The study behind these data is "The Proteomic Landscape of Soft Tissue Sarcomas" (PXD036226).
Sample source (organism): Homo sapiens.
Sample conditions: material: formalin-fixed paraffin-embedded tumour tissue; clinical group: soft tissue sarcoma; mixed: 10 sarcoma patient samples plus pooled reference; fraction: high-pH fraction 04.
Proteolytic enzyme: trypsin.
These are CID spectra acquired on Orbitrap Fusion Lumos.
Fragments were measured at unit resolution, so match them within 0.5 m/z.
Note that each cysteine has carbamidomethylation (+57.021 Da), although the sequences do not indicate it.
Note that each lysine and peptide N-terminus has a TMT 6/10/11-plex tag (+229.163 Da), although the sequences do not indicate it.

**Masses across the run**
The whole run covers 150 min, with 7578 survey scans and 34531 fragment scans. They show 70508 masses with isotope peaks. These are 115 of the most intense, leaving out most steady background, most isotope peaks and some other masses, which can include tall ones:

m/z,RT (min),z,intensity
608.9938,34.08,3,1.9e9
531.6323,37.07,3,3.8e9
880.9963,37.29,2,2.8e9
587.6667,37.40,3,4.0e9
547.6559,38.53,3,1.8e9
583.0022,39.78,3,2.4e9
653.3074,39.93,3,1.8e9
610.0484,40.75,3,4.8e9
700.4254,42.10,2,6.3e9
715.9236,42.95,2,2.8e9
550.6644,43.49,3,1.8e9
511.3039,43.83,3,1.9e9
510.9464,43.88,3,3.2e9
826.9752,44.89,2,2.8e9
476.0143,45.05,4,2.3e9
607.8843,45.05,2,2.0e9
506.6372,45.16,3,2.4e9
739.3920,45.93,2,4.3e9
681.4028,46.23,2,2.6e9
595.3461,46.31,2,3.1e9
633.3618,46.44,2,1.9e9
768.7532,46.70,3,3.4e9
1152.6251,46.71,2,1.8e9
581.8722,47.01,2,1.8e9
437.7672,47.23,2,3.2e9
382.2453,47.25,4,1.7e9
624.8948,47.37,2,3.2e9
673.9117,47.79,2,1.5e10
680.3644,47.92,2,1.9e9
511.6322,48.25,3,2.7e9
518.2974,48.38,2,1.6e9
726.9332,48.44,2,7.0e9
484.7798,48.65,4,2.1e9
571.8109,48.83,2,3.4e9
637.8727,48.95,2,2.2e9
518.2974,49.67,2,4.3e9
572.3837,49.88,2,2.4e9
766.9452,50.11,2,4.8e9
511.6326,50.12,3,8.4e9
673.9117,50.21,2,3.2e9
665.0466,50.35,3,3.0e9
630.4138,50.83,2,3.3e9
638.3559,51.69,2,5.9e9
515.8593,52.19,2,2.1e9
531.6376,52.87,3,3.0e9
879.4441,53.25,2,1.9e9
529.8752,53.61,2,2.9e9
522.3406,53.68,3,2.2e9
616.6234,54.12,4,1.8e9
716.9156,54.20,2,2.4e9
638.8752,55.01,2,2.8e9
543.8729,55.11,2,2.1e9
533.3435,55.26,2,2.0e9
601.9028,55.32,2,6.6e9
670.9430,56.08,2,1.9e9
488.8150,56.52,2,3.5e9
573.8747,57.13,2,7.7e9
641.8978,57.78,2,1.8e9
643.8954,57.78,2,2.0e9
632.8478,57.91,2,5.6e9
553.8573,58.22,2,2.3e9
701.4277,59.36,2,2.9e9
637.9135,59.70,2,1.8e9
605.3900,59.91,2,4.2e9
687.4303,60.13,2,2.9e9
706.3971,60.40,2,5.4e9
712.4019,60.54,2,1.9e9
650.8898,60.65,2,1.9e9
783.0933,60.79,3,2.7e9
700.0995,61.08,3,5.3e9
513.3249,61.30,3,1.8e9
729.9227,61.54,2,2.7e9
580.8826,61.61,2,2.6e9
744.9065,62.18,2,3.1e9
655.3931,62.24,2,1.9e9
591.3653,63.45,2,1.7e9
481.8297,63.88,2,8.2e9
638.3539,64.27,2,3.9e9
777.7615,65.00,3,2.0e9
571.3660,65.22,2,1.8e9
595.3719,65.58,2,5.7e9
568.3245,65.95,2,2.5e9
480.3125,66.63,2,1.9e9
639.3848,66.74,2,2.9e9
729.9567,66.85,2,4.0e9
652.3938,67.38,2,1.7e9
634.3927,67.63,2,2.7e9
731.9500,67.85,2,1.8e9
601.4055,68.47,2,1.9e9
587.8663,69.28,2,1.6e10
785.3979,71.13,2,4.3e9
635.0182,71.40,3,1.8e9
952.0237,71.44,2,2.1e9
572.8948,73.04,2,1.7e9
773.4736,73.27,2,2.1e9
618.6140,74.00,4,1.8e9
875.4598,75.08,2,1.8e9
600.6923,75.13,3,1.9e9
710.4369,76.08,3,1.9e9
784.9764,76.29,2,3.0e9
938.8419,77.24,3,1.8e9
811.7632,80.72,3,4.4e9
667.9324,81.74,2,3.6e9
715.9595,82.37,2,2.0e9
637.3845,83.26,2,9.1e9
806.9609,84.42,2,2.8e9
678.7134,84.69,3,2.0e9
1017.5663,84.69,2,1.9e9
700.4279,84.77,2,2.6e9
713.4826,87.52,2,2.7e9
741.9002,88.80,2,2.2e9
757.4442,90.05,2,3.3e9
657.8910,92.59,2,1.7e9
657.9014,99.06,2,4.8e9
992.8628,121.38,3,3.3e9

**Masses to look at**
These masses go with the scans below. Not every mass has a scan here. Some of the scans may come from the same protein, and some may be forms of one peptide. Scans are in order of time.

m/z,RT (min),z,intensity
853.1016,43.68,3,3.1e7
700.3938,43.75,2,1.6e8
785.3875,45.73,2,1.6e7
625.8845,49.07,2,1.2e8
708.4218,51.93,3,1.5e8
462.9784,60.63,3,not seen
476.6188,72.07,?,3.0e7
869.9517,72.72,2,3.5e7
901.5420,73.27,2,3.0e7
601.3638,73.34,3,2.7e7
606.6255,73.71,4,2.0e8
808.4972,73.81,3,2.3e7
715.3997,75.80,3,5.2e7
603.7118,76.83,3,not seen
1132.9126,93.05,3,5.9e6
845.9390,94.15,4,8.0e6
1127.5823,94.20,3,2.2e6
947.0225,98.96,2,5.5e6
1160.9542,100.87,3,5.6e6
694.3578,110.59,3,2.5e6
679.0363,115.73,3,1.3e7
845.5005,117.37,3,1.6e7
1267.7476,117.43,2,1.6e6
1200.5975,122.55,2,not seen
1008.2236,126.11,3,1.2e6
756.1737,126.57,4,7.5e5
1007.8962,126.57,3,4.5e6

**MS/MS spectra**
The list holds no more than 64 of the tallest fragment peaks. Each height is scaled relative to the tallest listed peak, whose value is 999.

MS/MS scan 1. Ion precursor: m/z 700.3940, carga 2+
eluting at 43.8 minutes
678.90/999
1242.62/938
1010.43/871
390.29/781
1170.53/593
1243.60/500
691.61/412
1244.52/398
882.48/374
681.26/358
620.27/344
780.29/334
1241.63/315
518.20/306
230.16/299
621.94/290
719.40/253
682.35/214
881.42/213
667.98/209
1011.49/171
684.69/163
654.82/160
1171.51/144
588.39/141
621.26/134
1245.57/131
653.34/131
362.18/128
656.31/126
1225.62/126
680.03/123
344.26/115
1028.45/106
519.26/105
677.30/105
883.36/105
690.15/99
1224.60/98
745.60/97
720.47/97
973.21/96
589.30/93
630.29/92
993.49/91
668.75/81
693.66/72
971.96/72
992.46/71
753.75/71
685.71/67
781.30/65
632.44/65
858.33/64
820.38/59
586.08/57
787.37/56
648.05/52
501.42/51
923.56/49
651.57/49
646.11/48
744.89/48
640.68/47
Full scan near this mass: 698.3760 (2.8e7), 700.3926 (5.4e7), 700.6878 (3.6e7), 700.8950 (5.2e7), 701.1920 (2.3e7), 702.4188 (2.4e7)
Peptide call: CQYVTE(+14.02)K
How sure: 90%
Annotated peaks: 362.18 (a_1); 390.29 (b_1); 518.20 (b_2); 519.26 (y_2); 620.27 (y_3); 621.26 (y_3+i); 653.34 (a_3); 681.26 (b_3); 691.61 (prec-18(2+)); 719.40 (y_4); 720.47 (y_4+i); 780.29 (b_4); 781.30 (b_4+i); 881.42 (b_5); 882.48 (y_5); 883.36 (y_5+i); 992.46 (y_6-18); 993.49 (y_6-17); 1010.43 (y_6); 1011.49 (y_6+i)

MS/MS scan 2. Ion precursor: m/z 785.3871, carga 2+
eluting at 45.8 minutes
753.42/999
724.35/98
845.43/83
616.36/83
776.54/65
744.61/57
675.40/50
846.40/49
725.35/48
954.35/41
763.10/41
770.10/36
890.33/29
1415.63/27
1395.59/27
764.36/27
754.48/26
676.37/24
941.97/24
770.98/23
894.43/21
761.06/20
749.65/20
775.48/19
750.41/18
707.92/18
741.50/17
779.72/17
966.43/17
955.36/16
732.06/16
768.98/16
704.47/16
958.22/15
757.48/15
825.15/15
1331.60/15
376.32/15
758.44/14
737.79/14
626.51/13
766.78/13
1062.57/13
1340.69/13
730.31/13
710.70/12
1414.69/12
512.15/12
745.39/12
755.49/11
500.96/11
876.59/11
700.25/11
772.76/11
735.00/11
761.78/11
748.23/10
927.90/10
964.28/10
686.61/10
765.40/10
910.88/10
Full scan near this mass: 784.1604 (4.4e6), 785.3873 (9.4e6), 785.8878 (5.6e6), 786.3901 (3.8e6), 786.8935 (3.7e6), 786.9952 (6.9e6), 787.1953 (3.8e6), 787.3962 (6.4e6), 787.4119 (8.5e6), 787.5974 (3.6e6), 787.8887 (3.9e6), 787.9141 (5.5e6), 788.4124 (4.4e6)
Peptide call: TIGDM(+15.99)FQNQDR
How sure: 90%
Annotated peaks: 616.36 (b_4); 763.10 (b_5); 776.54 (prec-18(2+)); 954.35 (y_7); 955.36 (y_7+i); 1395.59 (b_10)

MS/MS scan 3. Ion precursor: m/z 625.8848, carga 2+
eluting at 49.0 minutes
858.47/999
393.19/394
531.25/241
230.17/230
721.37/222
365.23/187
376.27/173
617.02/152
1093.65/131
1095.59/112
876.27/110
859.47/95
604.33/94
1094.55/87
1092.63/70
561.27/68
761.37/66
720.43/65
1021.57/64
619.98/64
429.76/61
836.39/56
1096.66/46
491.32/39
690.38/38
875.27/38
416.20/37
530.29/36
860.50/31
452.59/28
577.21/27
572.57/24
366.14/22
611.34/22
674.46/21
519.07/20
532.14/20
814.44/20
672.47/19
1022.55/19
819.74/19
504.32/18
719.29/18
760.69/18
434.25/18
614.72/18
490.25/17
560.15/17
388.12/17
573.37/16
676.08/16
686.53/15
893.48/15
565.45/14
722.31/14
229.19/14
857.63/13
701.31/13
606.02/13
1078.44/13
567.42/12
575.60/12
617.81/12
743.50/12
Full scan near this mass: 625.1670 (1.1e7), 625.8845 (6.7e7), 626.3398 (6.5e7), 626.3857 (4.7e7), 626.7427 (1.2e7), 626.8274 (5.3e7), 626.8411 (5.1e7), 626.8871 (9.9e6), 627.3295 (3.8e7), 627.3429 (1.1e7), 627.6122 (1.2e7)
Peptide call: YPSLGQK
How sure: 85%
Other possibilities: something unlisted (15%)
Annotated peaks: 365.23 (a_1); 376.27 (y_1); 393.19 (b_1); 429.76 (y_6(2+)); 504.32 (y_2); 561.27 (y_3); 577.21 (b_3); 617.02 (prec-18(2+)); 674.46 (y_4); 690.38 (b_4); 761.37 (y_5); 858.47 (y_6); 859.47 (y_6+i)

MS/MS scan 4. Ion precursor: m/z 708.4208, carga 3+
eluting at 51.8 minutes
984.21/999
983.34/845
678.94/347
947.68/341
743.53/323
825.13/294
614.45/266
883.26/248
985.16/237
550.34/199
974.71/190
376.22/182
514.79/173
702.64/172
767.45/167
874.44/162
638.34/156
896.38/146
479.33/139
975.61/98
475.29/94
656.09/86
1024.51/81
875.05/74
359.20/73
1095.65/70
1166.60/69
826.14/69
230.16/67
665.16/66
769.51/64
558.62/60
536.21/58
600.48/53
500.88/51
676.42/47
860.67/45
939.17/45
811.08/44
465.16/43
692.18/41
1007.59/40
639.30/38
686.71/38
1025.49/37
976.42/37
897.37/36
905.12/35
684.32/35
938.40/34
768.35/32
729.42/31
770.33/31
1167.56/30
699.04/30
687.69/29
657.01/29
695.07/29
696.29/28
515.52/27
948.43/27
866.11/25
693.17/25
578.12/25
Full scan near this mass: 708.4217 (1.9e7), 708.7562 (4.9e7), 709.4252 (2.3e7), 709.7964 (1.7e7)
Peptide call: no reliable match

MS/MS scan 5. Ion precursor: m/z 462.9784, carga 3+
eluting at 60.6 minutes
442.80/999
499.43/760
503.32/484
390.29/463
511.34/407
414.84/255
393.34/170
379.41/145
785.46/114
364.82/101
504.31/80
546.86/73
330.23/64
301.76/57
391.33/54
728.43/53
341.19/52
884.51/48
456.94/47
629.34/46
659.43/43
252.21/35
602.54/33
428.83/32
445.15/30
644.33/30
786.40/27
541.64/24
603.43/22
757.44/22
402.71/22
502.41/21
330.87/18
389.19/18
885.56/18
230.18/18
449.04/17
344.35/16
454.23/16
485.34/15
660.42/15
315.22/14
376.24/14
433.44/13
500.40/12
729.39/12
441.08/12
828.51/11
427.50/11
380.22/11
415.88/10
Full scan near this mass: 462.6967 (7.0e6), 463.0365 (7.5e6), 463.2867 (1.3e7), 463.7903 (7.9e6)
Peptide call: TGVAIGGIIK
How sure: 90%
Annotated peaks: 301.76 (y_3(2+)); 330.23 (y_4(2+)); 364.82 (b_6(2+)); 393.34 (b_7(2+)); 602.54 (y_3); 659.43 (y_4); 660.42 (y_4+i); 728.43 (b_6); 729.39 (b_6+i); 785.46 (b_7); 786.40 (b_7+i)

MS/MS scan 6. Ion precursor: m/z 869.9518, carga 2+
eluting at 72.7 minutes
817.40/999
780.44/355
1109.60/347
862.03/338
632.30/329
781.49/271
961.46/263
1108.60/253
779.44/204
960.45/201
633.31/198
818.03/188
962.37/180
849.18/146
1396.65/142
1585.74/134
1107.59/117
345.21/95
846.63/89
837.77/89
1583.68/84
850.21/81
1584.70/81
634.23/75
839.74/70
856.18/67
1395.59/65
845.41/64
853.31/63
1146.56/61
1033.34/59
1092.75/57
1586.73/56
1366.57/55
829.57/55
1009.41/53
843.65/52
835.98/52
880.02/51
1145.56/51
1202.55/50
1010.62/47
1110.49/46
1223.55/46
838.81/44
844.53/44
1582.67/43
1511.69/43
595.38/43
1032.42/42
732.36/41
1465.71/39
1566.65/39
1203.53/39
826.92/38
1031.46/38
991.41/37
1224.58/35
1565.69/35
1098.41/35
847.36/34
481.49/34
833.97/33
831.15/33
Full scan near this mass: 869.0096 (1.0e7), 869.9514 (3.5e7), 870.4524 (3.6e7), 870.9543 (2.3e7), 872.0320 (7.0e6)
Peptide call: DATDVNDALGYVTR
How sure: 80%
Other possibilities: something unlisted (20%)
Annotated peaks: 345.21 (b_1); 595.38 (y_5); 632.30 (b_4); 779.44 (y_7); 817.40 (a_6); 845.41 (b_6); 960.45 (b_7); 991.41 (y_9-17); 1031.46 (b_8); 1107.59 (y_10)

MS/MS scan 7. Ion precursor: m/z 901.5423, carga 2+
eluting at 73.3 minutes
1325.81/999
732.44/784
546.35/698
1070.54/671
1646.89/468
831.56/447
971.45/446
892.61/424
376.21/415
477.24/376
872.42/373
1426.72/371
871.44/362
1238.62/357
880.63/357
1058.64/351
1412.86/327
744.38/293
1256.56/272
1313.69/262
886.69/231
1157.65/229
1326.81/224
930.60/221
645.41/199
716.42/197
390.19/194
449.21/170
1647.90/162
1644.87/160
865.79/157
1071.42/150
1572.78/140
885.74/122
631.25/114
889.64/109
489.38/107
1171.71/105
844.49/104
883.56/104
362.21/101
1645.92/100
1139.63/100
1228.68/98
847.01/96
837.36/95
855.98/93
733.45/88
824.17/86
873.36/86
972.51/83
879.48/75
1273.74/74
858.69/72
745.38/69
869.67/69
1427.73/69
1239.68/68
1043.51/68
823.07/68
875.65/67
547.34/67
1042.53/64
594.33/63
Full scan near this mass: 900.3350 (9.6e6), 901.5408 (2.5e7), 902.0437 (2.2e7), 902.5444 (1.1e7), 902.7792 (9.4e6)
Peptide call: CSPGIQVVSVGIK
How sure: 99%
Annotated peaks: 362.21 (a_1); 376.21 (y_1); 390.19 (b_1); 449.21 (a_2); 477.24 (b_2); 489.38 (y_2); 546.35 (y_3); 547.34 (y_3+i); 631.25 (b_4); 645.41 (y_4); 716.42 (a_5); 732.44 (y_5); 733.45 (y_5+i); 744.38 (b_5); 745.38 (b_5+i); 831.56 (y_6); 872.42 (b_6); 873.36 (b_6+i); 892.61 (prec-18(2+)); 930.60 (y_7); 971.45 (b_7); 972.51 (b_7+i); 1042.53 (a_8); 1058.64 (y_8); 1070.54 (b_8); 1071.42 (b_8+i); 1139.63 (b_9-18); 1157.65 (b_9); 1171.71 (y_9); 1228.68 (y_10); 1238.62 (b_10-18); 1256.56 (b_10); 1313.69 (b_11); 1325.81 (y_11); 1326.81 (y_11+i); 1412.86 (y_12); 1426.72 (b_12); 1427.73 (b_12+i)

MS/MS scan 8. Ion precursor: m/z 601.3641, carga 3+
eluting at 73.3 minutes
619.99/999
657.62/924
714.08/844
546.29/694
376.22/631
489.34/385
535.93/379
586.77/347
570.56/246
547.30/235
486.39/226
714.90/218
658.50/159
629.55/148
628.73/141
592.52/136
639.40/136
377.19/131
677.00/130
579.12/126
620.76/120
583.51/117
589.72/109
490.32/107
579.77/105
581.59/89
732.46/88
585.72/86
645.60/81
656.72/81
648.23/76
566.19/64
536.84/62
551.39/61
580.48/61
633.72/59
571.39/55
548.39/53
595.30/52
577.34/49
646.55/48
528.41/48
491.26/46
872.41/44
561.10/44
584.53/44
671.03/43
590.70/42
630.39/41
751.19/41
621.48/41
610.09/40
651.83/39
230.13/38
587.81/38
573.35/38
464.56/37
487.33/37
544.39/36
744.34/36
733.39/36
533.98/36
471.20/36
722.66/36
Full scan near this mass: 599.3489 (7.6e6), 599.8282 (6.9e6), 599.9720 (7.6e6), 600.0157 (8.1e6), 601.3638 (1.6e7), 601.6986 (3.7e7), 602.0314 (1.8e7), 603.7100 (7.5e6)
Same neutral mass as scan 7, in a different charge state and at about the same time. The peaks in common include that scan's b_5, b_6, y_1, y_2, y_4 and y_5.
Peptide call: CSPGIQVVSVGIK
How sure: 99%
Annotated peaks: 376.22 (y_1); 377.19 (y_1+i); 486.39 (b_7(2+)); 489.34 (y_2); 490.32 (y_2+i); 535.93 (b_8(2+)); 546.29 (y_3 or a_3); 570.56 (b_9-18(2+)); 579.12 (b_9(2+)); 586.77 (y_9(2+)); 619.99 (b_10-18(2+)); 628.73 (b_10(2+)); 645.60 (y_4); 657.62 (b_11(2+)); 714.08 (b_12(2+)); 732.46 (y_5); 733.39 (y_5+i); 744.34 (b_5); 872.41 (b_6)

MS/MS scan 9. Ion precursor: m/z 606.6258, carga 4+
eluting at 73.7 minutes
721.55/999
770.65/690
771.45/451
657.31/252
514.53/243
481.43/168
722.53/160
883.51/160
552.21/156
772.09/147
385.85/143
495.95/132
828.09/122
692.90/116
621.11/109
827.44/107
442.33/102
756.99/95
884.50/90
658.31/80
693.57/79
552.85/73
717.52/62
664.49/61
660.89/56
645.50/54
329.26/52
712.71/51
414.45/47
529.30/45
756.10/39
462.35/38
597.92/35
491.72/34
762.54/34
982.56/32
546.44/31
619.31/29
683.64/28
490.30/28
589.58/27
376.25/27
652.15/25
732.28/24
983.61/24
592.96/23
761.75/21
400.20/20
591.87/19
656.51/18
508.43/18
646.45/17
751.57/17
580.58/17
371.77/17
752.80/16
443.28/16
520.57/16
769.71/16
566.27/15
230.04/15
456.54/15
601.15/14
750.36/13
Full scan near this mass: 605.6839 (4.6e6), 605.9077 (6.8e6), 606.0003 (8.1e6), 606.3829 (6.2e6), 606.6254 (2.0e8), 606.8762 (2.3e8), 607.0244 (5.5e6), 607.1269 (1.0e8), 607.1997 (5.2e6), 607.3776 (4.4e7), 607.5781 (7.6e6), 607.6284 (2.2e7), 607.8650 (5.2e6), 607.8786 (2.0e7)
Peptide call: GLEQLLVGGSHLKE(+14.02)NK
How sure: 85%
Other possibilities: something unlisted (15%)
Annotated peaks: 376.25 (y_1); 385.85 (b_5(2+)); 442.33 (b_6(2+)); 481.43 (y_9(3+)); 490.30 (y_2); 495.95 (y_4(2+)); 514.53 (y_10(3+)); 529.30 (b_3); 552.21 (y_11(3+) or y_5(2+)); 621.11 (y_6(2+)); 657.31 (b_4); 658.31 (b_4+i); 660.89 (b_11(2+)); 664.49 (y_7(2+)); 692.90 (y_8(2+)); 717.52 (b_12(2+)); 721.55 (y_9(2+)); 770.65 (b_5 or y_10(2+)); 827.44 (y_11(2+)); 883.51 (b_6); 884.50 (b_6+i); 982.56 (b_7); 983.61 (b_7+i)

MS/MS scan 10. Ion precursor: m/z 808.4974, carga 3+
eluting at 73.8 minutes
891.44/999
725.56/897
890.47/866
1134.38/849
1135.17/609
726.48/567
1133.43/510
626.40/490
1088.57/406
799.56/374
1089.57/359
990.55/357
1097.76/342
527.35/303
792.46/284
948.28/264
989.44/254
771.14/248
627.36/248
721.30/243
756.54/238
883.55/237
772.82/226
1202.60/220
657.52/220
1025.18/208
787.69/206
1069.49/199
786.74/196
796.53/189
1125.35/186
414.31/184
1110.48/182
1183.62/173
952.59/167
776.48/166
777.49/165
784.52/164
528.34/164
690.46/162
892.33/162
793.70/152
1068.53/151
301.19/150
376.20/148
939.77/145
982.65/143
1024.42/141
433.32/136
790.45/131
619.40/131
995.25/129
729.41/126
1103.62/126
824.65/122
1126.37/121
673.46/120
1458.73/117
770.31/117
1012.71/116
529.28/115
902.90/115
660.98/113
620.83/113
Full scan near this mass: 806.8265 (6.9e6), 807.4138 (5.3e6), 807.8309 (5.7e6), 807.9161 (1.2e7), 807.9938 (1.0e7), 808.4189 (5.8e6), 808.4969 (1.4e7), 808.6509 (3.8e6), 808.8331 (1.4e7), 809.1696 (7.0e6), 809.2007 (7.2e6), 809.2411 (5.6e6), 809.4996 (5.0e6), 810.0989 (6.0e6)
Peptide call: GLEQLLVGGSHLKE(+14.02)NK
How sure: 35%
Other possibilities: something unlisted (65%)
Annotated peaks: 376.20 (y_1); 657.52 (b_4); 660.98 (b_11(2+)); 721.30 (y_9(2+)); 770.31 (b_5); 771.14 (y_10(2+)); 883.55 (b_6); 948.28 (y_13(2+)); 982.65 (b_7); 990.55 (y_4); 1012.71 (y_14(2+)); 1069.49 (y_15(2+)); 1103.62 (y_5); 1183.62 (b_10)

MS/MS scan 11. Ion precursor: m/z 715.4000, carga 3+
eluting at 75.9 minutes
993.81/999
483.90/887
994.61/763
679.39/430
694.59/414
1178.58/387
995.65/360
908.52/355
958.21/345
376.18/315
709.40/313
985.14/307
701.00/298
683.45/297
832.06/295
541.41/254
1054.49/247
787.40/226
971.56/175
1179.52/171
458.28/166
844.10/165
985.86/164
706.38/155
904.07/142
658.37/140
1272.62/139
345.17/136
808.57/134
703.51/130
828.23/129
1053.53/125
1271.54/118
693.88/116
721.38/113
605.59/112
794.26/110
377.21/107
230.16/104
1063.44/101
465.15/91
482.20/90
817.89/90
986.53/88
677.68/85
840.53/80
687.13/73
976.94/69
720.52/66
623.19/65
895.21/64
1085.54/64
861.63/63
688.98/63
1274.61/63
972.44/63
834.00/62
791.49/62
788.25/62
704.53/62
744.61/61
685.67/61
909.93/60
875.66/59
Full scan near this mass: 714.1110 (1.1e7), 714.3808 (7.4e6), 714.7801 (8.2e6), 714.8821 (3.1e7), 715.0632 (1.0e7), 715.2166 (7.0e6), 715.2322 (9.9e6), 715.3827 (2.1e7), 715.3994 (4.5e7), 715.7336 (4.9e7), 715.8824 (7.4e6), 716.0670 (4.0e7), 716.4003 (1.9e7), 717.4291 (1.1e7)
Peptide call: none found

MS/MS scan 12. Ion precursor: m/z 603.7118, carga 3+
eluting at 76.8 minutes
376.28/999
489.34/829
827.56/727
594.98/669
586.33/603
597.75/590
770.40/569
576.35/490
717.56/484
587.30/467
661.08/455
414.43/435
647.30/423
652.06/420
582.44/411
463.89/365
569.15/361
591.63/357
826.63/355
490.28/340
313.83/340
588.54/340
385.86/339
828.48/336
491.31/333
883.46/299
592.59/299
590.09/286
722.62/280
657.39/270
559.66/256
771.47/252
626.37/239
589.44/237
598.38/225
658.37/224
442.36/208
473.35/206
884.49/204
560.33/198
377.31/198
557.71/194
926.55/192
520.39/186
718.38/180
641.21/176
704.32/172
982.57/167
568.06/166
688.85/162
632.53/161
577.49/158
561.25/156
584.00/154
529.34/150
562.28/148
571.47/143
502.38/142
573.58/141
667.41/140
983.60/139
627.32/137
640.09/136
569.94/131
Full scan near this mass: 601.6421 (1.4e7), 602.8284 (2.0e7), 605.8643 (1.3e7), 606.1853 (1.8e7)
Compared with scan 9, the neutral mass is about 614.36 Da lighter. The peaks in common include that scan's b_3, b_4, b_6, b_6(2+), b_7, b_11(2+), b_12(2+) and y_1. Moved by the same mass, divided by the ion's charge: scan 9's y_6(2+) to 313.83 (y_3(2+) here), y_9(2+) to 414.43 (y_6(2+) here).
Peptide call: GLEQLLVGGSHLK
How sure: 99%
Annotated peaks: 313.83 (y_3(2+)); 376.28 (y_1); 377.31 (y_1+i); 385.86 (y_5(2+) or b_5(2+)); 414.43 (y_6(2+)); 442.36 (b_6(2+)); 463.89 (y_7(2+)); 489.34 (y_2); 490.28 (y_2+i); 520.39 (y_8(2+) or b_8(2+)); 529.34 (b_3); 597.75 (prec-18(3+)); 626.37 (y_3); 641.21 (y_10(2+)); 657.39 (b_4); 661.08 (b_11(2+)); 717.56 (b_12(2+)); 770.40 (b_5 or y_5); 827.56 (y_6); 828.48 (y_6+i); 883.46 (b_6); 884.49 (b_6+i); 926.55 (y_7); 982.57 (b_7)

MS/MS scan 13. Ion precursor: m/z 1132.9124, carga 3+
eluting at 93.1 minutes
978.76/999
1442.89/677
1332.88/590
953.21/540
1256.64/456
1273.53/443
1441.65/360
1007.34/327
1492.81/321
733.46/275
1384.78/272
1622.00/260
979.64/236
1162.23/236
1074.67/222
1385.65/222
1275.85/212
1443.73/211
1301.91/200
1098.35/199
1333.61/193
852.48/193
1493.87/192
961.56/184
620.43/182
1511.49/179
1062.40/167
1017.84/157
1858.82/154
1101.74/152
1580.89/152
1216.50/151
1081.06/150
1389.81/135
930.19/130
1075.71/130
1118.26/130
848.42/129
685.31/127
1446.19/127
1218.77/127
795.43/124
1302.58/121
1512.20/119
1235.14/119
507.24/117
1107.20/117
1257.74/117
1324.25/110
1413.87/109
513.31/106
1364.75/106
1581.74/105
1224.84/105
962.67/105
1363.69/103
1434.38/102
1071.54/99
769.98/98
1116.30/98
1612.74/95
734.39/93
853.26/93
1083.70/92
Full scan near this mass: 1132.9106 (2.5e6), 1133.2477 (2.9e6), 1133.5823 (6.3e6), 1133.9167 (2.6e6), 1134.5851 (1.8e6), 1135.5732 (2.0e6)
Peptide call: GPEGPQGPP(+15.99)GHQGPPGPDECEILDIIMK
How sure: 65%
Other possibilities: GPEGPQGP(+15.99)PGHQGPPGPDECEILDIIMK (5%); something unlisted (30%)
The fragments leave the site open.
Annotated peaks under the best match: 507.24 (y_2); 513.31 (b_3); 620.43 (y_3); 733.46 (y_4); 734.39 (y_4+i); 769.98 (b_14(2+)); 795.43 (b_6); 848.42 (y_5); 852.48 (b_7); 930.19 (y_14(2+)); 953.21 (b_18(2+)); 961.56 (y_6); 962.67 (y_6+i); 978.76 (y_15(2+)); 1007.34 (y_16(2+)); 1017.84 (b_19(2+)); 1071.54 (y_17(2+)); 1074.67 (y_7); 1075.71 (y_7+i); 1162.23 (b_21(2+)); 1218.77 (b_22(2+)); 1224.84 (y_20(2+)); 1256.64 (b_11); 1257.74 (b_11+i); 1273.53 (y_21(2+)); 1301.91 (y_22(2+)); 1332.88 (b_24(2+)); 1363.69 (y_9); 1364.75 (y_9+i); 1384.78 (b_12); 1385.65 (b_12+i); 1441.65 (b_13); 1442.89 (y_25(2+)); 1446.19 (b_26(2+)); 1492.81 (y_10); 1493.87 (y_10+i); 1511.49 (b_27(2+)); 1858.82 (y_14)

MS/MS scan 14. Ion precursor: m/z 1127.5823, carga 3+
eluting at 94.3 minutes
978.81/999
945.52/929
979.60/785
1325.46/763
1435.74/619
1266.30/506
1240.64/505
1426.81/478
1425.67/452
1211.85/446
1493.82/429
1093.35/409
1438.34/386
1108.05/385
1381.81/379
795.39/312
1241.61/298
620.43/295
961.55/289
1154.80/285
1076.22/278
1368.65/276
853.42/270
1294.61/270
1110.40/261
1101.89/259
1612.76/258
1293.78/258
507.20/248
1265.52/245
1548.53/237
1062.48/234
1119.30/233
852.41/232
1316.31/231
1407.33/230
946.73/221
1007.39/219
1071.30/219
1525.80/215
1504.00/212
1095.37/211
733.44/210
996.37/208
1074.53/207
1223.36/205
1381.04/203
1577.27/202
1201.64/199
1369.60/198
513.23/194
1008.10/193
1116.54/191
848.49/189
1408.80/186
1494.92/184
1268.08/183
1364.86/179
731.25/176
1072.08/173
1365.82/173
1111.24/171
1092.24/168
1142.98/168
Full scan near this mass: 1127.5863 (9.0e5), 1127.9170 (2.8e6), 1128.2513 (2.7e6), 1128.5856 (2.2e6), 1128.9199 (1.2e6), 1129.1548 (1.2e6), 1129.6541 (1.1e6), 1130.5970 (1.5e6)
Peptide call: GPEGPQGPPGHQGPPGPDECEILDIIMK
How sure: 90%
Annotated peaks: 507.20 (y_2); 513.23 (b_3); 620.43 (y_3); 733.44 (y_4); 795.39 (b_6); 848.49 (y_5); 852.41 (b_7); 961.55 (y_6); 978.81 (y_15(2+)); 1007.39 (y_16(2+)); 1071.30 (y_17(2+)); 1074.53 (y_7); 1201.64 (b_22-18(2+)); 1240.64 (b_11); 1241.61 (b_11+i); 1265.52 (y_21(2+)); 1293.78 (y_22(2+)); 1368.65 (b_12); 1369.60 (b_12+i); 1381.04 (b_25(2+)); 1425.67 (b_13); 1426.81 (b_13+i)

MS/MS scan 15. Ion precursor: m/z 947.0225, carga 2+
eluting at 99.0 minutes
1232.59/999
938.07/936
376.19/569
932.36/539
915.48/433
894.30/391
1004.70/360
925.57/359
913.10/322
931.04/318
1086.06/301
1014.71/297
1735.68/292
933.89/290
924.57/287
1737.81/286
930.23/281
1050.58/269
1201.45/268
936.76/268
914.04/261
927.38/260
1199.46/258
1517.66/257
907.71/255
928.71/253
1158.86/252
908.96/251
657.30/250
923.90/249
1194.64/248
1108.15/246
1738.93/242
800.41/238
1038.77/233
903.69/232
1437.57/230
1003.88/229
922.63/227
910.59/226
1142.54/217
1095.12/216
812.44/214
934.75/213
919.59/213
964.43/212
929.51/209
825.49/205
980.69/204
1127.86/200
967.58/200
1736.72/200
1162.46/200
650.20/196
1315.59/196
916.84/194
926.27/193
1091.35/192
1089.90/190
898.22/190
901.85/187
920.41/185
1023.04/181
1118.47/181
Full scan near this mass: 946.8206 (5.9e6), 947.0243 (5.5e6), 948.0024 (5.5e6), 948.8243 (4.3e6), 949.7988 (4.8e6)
Peptide call: LINEIEEMGGMAK
How sure: 98%
Annotated peaks: 376.19 (y_1); 812.44 (b_5); 924.57 (b_6-17); 938.07 (prec-18(2+)); 1194.64 (y_9); 1201.45 (b_8); 1315.59 (b_10); 1437.57 (y_11); 1517.66 (b_12)

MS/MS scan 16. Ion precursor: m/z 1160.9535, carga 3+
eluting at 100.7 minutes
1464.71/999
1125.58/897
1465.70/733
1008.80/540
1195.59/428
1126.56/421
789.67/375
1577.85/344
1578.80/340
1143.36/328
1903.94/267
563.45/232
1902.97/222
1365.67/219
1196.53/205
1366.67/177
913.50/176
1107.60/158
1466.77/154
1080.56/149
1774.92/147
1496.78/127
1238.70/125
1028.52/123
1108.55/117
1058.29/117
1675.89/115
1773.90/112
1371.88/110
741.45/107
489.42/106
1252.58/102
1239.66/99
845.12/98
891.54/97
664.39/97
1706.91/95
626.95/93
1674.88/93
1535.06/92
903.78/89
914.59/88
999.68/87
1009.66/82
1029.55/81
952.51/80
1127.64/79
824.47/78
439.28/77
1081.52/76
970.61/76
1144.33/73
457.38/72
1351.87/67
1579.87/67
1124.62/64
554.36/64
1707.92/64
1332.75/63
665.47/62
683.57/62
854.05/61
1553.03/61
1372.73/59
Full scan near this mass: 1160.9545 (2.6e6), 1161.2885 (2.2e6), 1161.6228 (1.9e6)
Peptide call: YASICQQN(+0.98)GIVPIVEPEILPDGDHDLK at M+1
How sure: 85%
Other possibilities: something unlisted (15%)
Annotated peaks: 457.38 (y_6(2+)); 489.42 (y_2); 563.45 (y_8(2+)); 626.95 (b_9(2+)); 664.39 (b_4); 683.57 (b_10(2+)); 741.45 (y_4); 789.67 (y_12(2+)); 824.47 (b_5); 845.12 (y_13-18(2+)); 854.05 (y_13(2+)); 903.78 (y_14(2+)); 913.50 (y_6); 914.59 (y_6+i); 952.51 (b_6); 999.68 (y_16-18(2+)); 1008.80 (y_16(2+)); 1028.52 (y_7); 1029.55 (y_7+i); 1058.29 (y_17(2+)); 1080.56 (b_7); 1081.52 (b_7+i); 1107.60 (y_8-18); 1125.58 (y_8); 1126.56 (y_8+i); 1143.36 (y_19(2+)); 1195.59 (b_8); 1196.53 (b_8+i); 1238.70 (y_9); 1239.66 (y_9+i); 1252.58 (b_9); 1351.87 (y_10); 1365.67 (b_10); 1366.67 (b_10+i); 1464.71 (b_11); 1465.70 (b_11+i); 1553.03 (b_26(2+)); 1577.85 (y_12); 1578.80 (y_12+i); 1674.88 (b_13); 1675.89 (b_13+i); 1706.91 (y_13); 1707.92 (y_13+i); 1773.90 (b_14); 1774.92 (b_14+i); 1902.97 (b_15); 1903.94 (b_15+i)

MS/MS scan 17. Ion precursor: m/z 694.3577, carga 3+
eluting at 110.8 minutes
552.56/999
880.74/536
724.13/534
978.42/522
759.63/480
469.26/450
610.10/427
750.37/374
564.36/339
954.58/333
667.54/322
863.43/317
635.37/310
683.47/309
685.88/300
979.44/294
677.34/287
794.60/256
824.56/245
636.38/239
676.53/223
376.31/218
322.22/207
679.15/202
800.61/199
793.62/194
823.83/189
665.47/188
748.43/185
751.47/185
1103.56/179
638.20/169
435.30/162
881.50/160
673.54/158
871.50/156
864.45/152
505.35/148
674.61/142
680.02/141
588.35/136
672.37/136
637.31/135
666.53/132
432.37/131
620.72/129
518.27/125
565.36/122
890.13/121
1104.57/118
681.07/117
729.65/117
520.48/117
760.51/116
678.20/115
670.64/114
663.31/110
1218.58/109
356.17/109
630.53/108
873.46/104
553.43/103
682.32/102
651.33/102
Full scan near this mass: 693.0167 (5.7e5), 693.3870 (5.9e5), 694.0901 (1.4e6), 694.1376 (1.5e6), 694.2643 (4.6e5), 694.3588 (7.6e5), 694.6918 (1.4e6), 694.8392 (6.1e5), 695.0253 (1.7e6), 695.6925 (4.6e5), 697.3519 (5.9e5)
Peptide call: NADGYIDPEELAEIFR
How sure: 99%
Annotated peaks: 322.22 (y_2); 435.30 (y_3); 552.56 (y_9(2+)); 564.36 (y_4); 565.36 (y_4+i); 610.10 (y_10(2+)); 635.37 (y_5); 667.54 (b_10(2+)); 724.13 (b_11(2+)); 748.43 (y_6); 750.37 (b_5); 751.47 (b_5+i); 759.63 (b_12(2+)); 823.83 (b_13(2+)); 863.43 (b_6); 864.45 (b_6+i); 871.50 (b_14-18(2+)); 880.74 (b_14(2+)); 978.42 (b_7); 979.44 (b_7+i); 1103.56 (y_9); 1104.57 (y_9+i); 1218.58 (y_10)

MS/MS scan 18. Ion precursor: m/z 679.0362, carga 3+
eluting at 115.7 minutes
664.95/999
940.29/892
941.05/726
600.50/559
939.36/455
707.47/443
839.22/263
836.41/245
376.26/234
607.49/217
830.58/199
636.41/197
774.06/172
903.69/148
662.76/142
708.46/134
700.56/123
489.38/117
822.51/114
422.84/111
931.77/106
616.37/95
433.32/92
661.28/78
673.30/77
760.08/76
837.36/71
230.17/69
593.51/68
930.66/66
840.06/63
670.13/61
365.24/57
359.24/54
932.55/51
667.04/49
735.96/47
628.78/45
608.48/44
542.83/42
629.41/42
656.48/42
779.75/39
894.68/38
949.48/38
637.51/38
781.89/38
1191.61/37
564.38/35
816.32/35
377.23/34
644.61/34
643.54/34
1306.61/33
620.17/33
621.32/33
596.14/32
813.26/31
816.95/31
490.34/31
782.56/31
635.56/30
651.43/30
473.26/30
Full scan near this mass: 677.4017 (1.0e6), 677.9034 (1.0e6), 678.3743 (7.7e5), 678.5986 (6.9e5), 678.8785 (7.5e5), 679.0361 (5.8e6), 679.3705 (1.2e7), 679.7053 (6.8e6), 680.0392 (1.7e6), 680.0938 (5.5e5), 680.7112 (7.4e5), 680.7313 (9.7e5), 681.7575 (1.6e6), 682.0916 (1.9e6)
Peptide call: no reliable match

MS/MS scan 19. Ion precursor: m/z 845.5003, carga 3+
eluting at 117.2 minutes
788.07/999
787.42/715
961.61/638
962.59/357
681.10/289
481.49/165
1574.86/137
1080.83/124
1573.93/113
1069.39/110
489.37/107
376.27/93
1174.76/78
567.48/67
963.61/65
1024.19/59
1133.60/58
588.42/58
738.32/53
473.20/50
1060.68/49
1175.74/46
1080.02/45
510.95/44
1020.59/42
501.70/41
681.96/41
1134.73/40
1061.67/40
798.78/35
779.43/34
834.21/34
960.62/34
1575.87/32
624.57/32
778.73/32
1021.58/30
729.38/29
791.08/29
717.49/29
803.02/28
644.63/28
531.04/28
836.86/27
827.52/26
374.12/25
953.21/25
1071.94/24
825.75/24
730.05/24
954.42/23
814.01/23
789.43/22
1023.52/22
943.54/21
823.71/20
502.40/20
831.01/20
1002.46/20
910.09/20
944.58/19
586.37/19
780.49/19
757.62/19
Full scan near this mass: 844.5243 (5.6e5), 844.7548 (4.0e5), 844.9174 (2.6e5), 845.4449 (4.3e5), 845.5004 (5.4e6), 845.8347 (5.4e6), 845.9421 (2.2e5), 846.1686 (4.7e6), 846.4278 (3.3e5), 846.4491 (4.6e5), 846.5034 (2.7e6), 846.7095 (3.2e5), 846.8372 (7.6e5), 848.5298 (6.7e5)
Peptide call: AYQIDTVINLNVPFEVIK
How sure: 99%
Annotated peaks: 376.27 (y_1); 481.49 (y_6(2+)); 489.37 (y_2); 531.04 (y_7(2+)); 588.42 (y_3); 624.57 (b_9(2+)); 644.63 (y_9(2+)); 681.10 (b_10(2+)); 717.49 (y_4); 787.42 (b_12(2+)); 943.54 (y_6-18); 961.61 (y_6); 962.59 (y_6+i); 1020.59 (b_7); 1021.58 (b_7+i); 1023.52 (b_16(2+)); 1060.68 (y_7); 1061.67 (y_7+i); 1080.02 (b_17(2+)); 1133.60 (b_8); 1134.73 (b_8+i); 1174.76 (y_8); 1175.74 (y_8+i); 1573.93 (b_12); 1574.86 (b_12+i)

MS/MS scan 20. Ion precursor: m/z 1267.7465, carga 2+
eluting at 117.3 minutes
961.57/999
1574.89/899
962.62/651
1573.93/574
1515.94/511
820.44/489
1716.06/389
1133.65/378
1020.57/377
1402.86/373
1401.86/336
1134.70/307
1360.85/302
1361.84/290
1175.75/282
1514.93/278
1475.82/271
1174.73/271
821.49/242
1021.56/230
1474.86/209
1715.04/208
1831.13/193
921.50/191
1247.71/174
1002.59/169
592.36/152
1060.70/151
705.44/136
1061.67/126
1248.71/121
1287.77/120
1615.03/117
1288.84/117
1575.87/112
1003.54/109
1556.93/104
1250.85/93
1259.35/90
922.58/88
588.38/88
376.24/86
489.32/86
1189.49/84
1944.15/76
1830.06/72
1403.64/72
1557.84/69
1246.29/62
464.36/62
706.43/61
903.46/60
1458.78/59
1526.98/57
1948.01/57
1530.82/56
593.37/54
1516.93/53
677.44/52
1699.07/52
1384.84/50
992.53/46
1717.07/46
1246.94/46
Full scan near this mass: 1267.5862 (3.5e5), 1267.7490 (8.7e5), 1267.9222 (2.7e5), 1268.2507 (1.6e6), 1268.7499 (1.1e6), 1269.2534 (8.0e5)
Same neutral mass as scan 19, at another charge and at about the same time. The peaks in common include scan 19's b_8, b_12, y_1, y_2, y_3, y_6, y_7 and y_8.
Peptide call: AYQIDTVINLNVPFEVIK
How sure: 99%
Annotated peaks: 376.24 (y_1); 464.36 (b_2); 489.32 (y_2); 588.38 (y_3); 592.36 (b_3); 593.37 (b_3+i); 677.44 (a_4); 705.44 (b_4); 706.43 (b_4+i); 820.44 (b_5); 821.49 (b_5+i); 903.46 (b_6-18); 921.50 (b_6); 922.58 (b_6+i); 961.57 (y_6); 962.62 (y_6+i); 992.53 (a_7); 1002.59 (b_7-18); 1020.57 (b_7); 1021.56 (b_7+i); 1060.70 (y_7); 1061.67 (y_7+i); 1133.65 (b_8); 1134.70 (b_8+i); 1174.73 (y_8); 1247.71 (b_9); 1248.71 (b_9+i); 1287.77 (y_9); 1288.84 (y_9+i); 1360.85 (b_10); 1361.84 (b_10+i); 1384.84 (y_10-17); 1401.86 (y_10); 1474.86 (b_11); 1514.93 (y_11); 1556.93 (b_12-17); 1557.84 (b_12-17+i); 1573.93 (b_12); 1715.04 (y_13); 1830.06 (y_14)

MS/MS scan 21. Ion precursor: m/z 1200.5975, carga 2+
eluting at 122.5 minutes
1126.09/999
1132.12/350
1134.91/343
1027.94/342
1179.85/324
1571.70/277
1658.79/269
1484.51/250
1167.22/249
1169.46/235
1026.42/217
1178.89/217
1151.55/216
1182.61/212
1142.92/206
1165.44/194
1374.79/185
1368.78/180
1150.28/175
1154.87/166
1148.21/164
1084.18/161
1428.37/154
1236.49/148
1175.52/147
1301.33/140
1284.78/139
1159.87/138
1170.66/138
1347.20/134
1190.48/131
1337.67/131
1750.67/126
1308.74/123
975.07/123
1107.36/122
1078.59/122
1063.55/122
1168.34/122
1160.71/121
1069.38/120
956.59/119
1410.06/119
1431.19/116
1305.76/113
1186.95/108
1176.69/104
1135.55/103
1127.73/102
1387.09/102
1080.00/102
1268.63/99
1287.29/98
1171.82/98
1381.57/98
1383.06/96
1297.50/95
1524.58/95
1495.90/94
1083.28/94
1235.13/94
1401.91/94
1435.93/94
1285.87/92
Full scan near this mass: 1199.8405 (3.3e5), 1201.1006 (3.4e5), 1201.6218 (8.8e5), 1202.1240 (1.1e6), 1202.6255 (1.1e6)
Peptide call: CPDYTCPITFSSPADITIL
How sure: 80%
Other possibilities: something unlisted (20%)
Annotated peaks: 1026.42 (b_6); 1063.55 (y_10); 1236.49 (b_8); 1337.67 (b_9); 1374.79 (y_13); 1571.70 (b_11); 1658.79 (b_12)

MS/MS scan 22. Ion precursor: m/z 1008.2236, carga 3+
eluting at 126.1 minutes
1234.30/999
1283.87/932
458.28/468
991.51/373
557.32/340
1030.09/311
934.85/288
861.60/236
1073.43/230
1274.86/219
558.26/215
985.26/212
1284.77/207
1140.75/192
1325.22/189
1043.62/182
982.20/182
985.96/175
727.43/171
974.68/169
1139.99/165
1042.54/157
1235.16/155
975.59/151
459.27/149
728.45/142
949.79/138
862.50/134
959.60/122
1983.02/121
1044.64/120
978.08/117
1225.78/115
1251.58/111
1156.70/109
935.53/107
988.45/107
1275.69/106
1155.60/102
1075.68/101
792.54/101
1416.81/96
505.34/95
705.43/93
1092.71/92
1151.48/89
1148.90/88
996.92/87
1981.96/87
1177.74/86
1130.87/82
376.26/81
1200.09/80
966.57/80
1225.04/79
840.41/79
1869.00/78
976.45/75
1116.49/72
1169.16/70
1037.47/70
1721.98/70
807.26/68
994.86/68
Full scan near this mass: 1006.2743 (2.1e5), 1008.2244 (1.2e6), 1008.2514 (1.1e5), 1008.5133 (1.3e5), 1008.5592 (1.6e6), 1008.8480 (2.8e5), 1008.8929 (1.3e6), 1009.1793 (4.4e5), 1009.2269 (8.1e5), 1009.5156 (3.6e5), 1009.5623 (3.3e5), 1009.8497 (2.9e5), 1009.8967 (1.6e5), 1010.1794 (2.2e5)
Peptide call: FGLN(+0.98)TVLTTDNSDLFINSIGIVPSVR
How sure: 35%
Other possibilities: something unlisted (65%)
Annotated peaks: 458.28 (y_4); 459.27 (y_4+i); 557.32 (y_5); 727.43 (y_7); 840.41 (y_8); 861.60 (b_14(2+)); 934.85 (b_15(2+)); 991.51 (b_16(2+)); 1130.87 (y_21(2+)); 1148.90 (b_19(2+)); 1177.74 (b_9); 1721.98 (b_14); 1869.00 (b_15); 1981.96 (b_16); 1983.02 (b_16+i)

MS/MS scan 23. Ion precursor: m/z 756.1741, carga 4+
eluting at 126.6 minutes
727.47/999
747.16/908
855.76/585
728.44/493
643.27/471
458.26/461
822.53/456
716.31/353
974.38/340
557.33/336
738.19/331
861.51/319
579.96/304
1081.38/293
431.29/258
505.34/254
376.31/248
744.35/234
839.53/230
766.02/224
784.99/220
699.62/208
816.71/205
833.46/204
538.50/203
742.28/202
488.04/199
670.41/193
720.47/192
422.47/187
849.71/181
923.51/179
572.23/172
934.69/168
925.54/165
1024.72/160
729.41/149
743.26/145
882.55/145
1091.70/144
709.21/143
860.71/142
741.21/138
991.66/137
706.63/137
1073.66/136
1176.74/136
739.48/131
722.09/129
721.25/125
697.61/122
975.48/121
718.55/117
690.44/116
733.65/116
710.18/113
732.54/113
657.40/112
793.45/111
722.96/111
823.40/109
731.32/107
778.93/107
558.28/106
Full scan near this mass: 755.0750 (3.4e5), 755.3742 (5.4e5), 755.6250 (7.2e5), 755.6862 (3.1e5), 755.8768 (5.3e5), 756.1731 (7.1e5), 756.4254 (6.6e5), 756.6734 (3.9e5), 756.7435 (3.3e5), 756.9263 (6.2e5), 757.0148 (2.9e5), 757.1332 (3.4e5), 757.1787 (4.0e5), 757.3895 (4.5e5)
Peptide call: FGLNTVLTTDNSDLFINSIGIVPSVR
How sure: 90%
Annotated peaks: 458.26 (y_4); 557.33 (y_5); 558.28 (y_5+i); 670.41 (y_6); 727.47 (y_7); 728.44 (y_7+i); 833.46 (a_6); 861.51 (b_6); 923.51 (y_17(2+)); 934.69 (b_15(2+)); 974.38 (y_18(2+)); 1024.72 (y_19(2+)); 1081.38 (y_20(2+)); 1091.70 (b_18(2+)); 1176.74 (b_9 or b_20(2+))

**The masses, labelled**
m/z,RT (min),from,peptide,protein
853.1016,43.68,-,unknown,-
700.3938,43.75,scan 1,CQYVTE(+14.02)K,ALDOA (or a close relative)
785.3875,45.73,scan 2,TIGDM(+15.99)FQNQDR,FKBP10
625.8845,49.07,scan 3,YPSLGQK,-
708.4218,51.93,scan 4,unknown,-
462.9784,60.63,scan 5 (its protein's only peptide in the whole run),TGVAIGGIIK,MYO7B (rests on one peptide)
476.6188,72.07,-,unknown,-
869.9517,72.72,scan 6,DATDVNDALGYVTR (uncertain),"COL6A1, if the peptide is right"
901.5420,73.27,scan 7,CSPGIQVVSVGIK,COL6A1
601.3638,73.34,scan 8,CSPGIQVVSVGIK,COL6A1
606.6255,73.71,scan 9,GLEQLLVGGSHLKE(+14.02)NK,COL6A1
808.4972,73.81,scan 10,GLEQLLVGGSHLKE(+14.02)NK (only a guess),"COL6A1, if the peptide is right"
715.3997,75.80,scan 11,unknown,-
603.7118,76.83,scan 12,GLEQLLVGGSHLK,COL6A1
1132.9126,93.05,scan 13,GPEGPQGPP(+15.99)GHQGPPGPDECEILDIIMK (uncertain),"COL6A1, if the peptide is right"
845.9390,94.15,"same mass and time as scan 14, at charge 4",GPEGPQGPPGHQGPPGPDECEILDIIMK,COL6A1
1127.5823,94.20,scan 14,GPEGPQGPPGHQGPPGPDECEILDIIMK,COL6A1
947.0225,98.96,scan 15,LINEIEEMGGMAK,MMUT
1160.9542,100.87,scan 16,YASICQQN(+0.98)GIVPIVEPEILPDGDHDLK at M+1,ALDOA (or a close relative)
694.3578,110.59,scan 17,NADGYIDPEELAEIFR,TNNC2
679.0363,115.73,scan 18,unknown,-
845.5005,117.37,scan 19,AYQIDTVINLNVPFEVIK,AK3
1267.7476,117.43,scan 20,AYQIDTVINLNVPFEVIK,AK3
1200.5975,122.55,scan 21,CPDYTCPITFSSPADITIL (uncertain),"COL6A1, if the peptide is right"
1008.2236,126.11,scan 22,FGLN(+0.98)TVLTTDNSDLFINSIGIVPSVR (only a guess),"PCYOX1, if the peptide is right"
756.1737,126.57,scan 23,FGLNTVLTTDNSDLFINSIGIVPSVR,PCYOX1
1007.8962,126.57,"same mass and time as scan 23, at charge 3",FGLNTVLTTDNSDLFINSIGIVPSVR,PCYOX1

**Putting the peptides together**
- Scans 1 and 16: 2 peptides of Fructose-bisphosphate aldolase A (ALDOA, P04075). These scans cover residues 174-200 and 202-208 of its 364 residues. Each could also come from a close relative.
- Scans 7, 8, 9, 12 and 14: 4 peptides of Collagen alpha-1(VI) chain (COL6A1, P12109). These scans cover residues 136-151, 575-602 and 745-757 of its 1028 residues. Scans 6, 10, 13 and 21 may belong here too.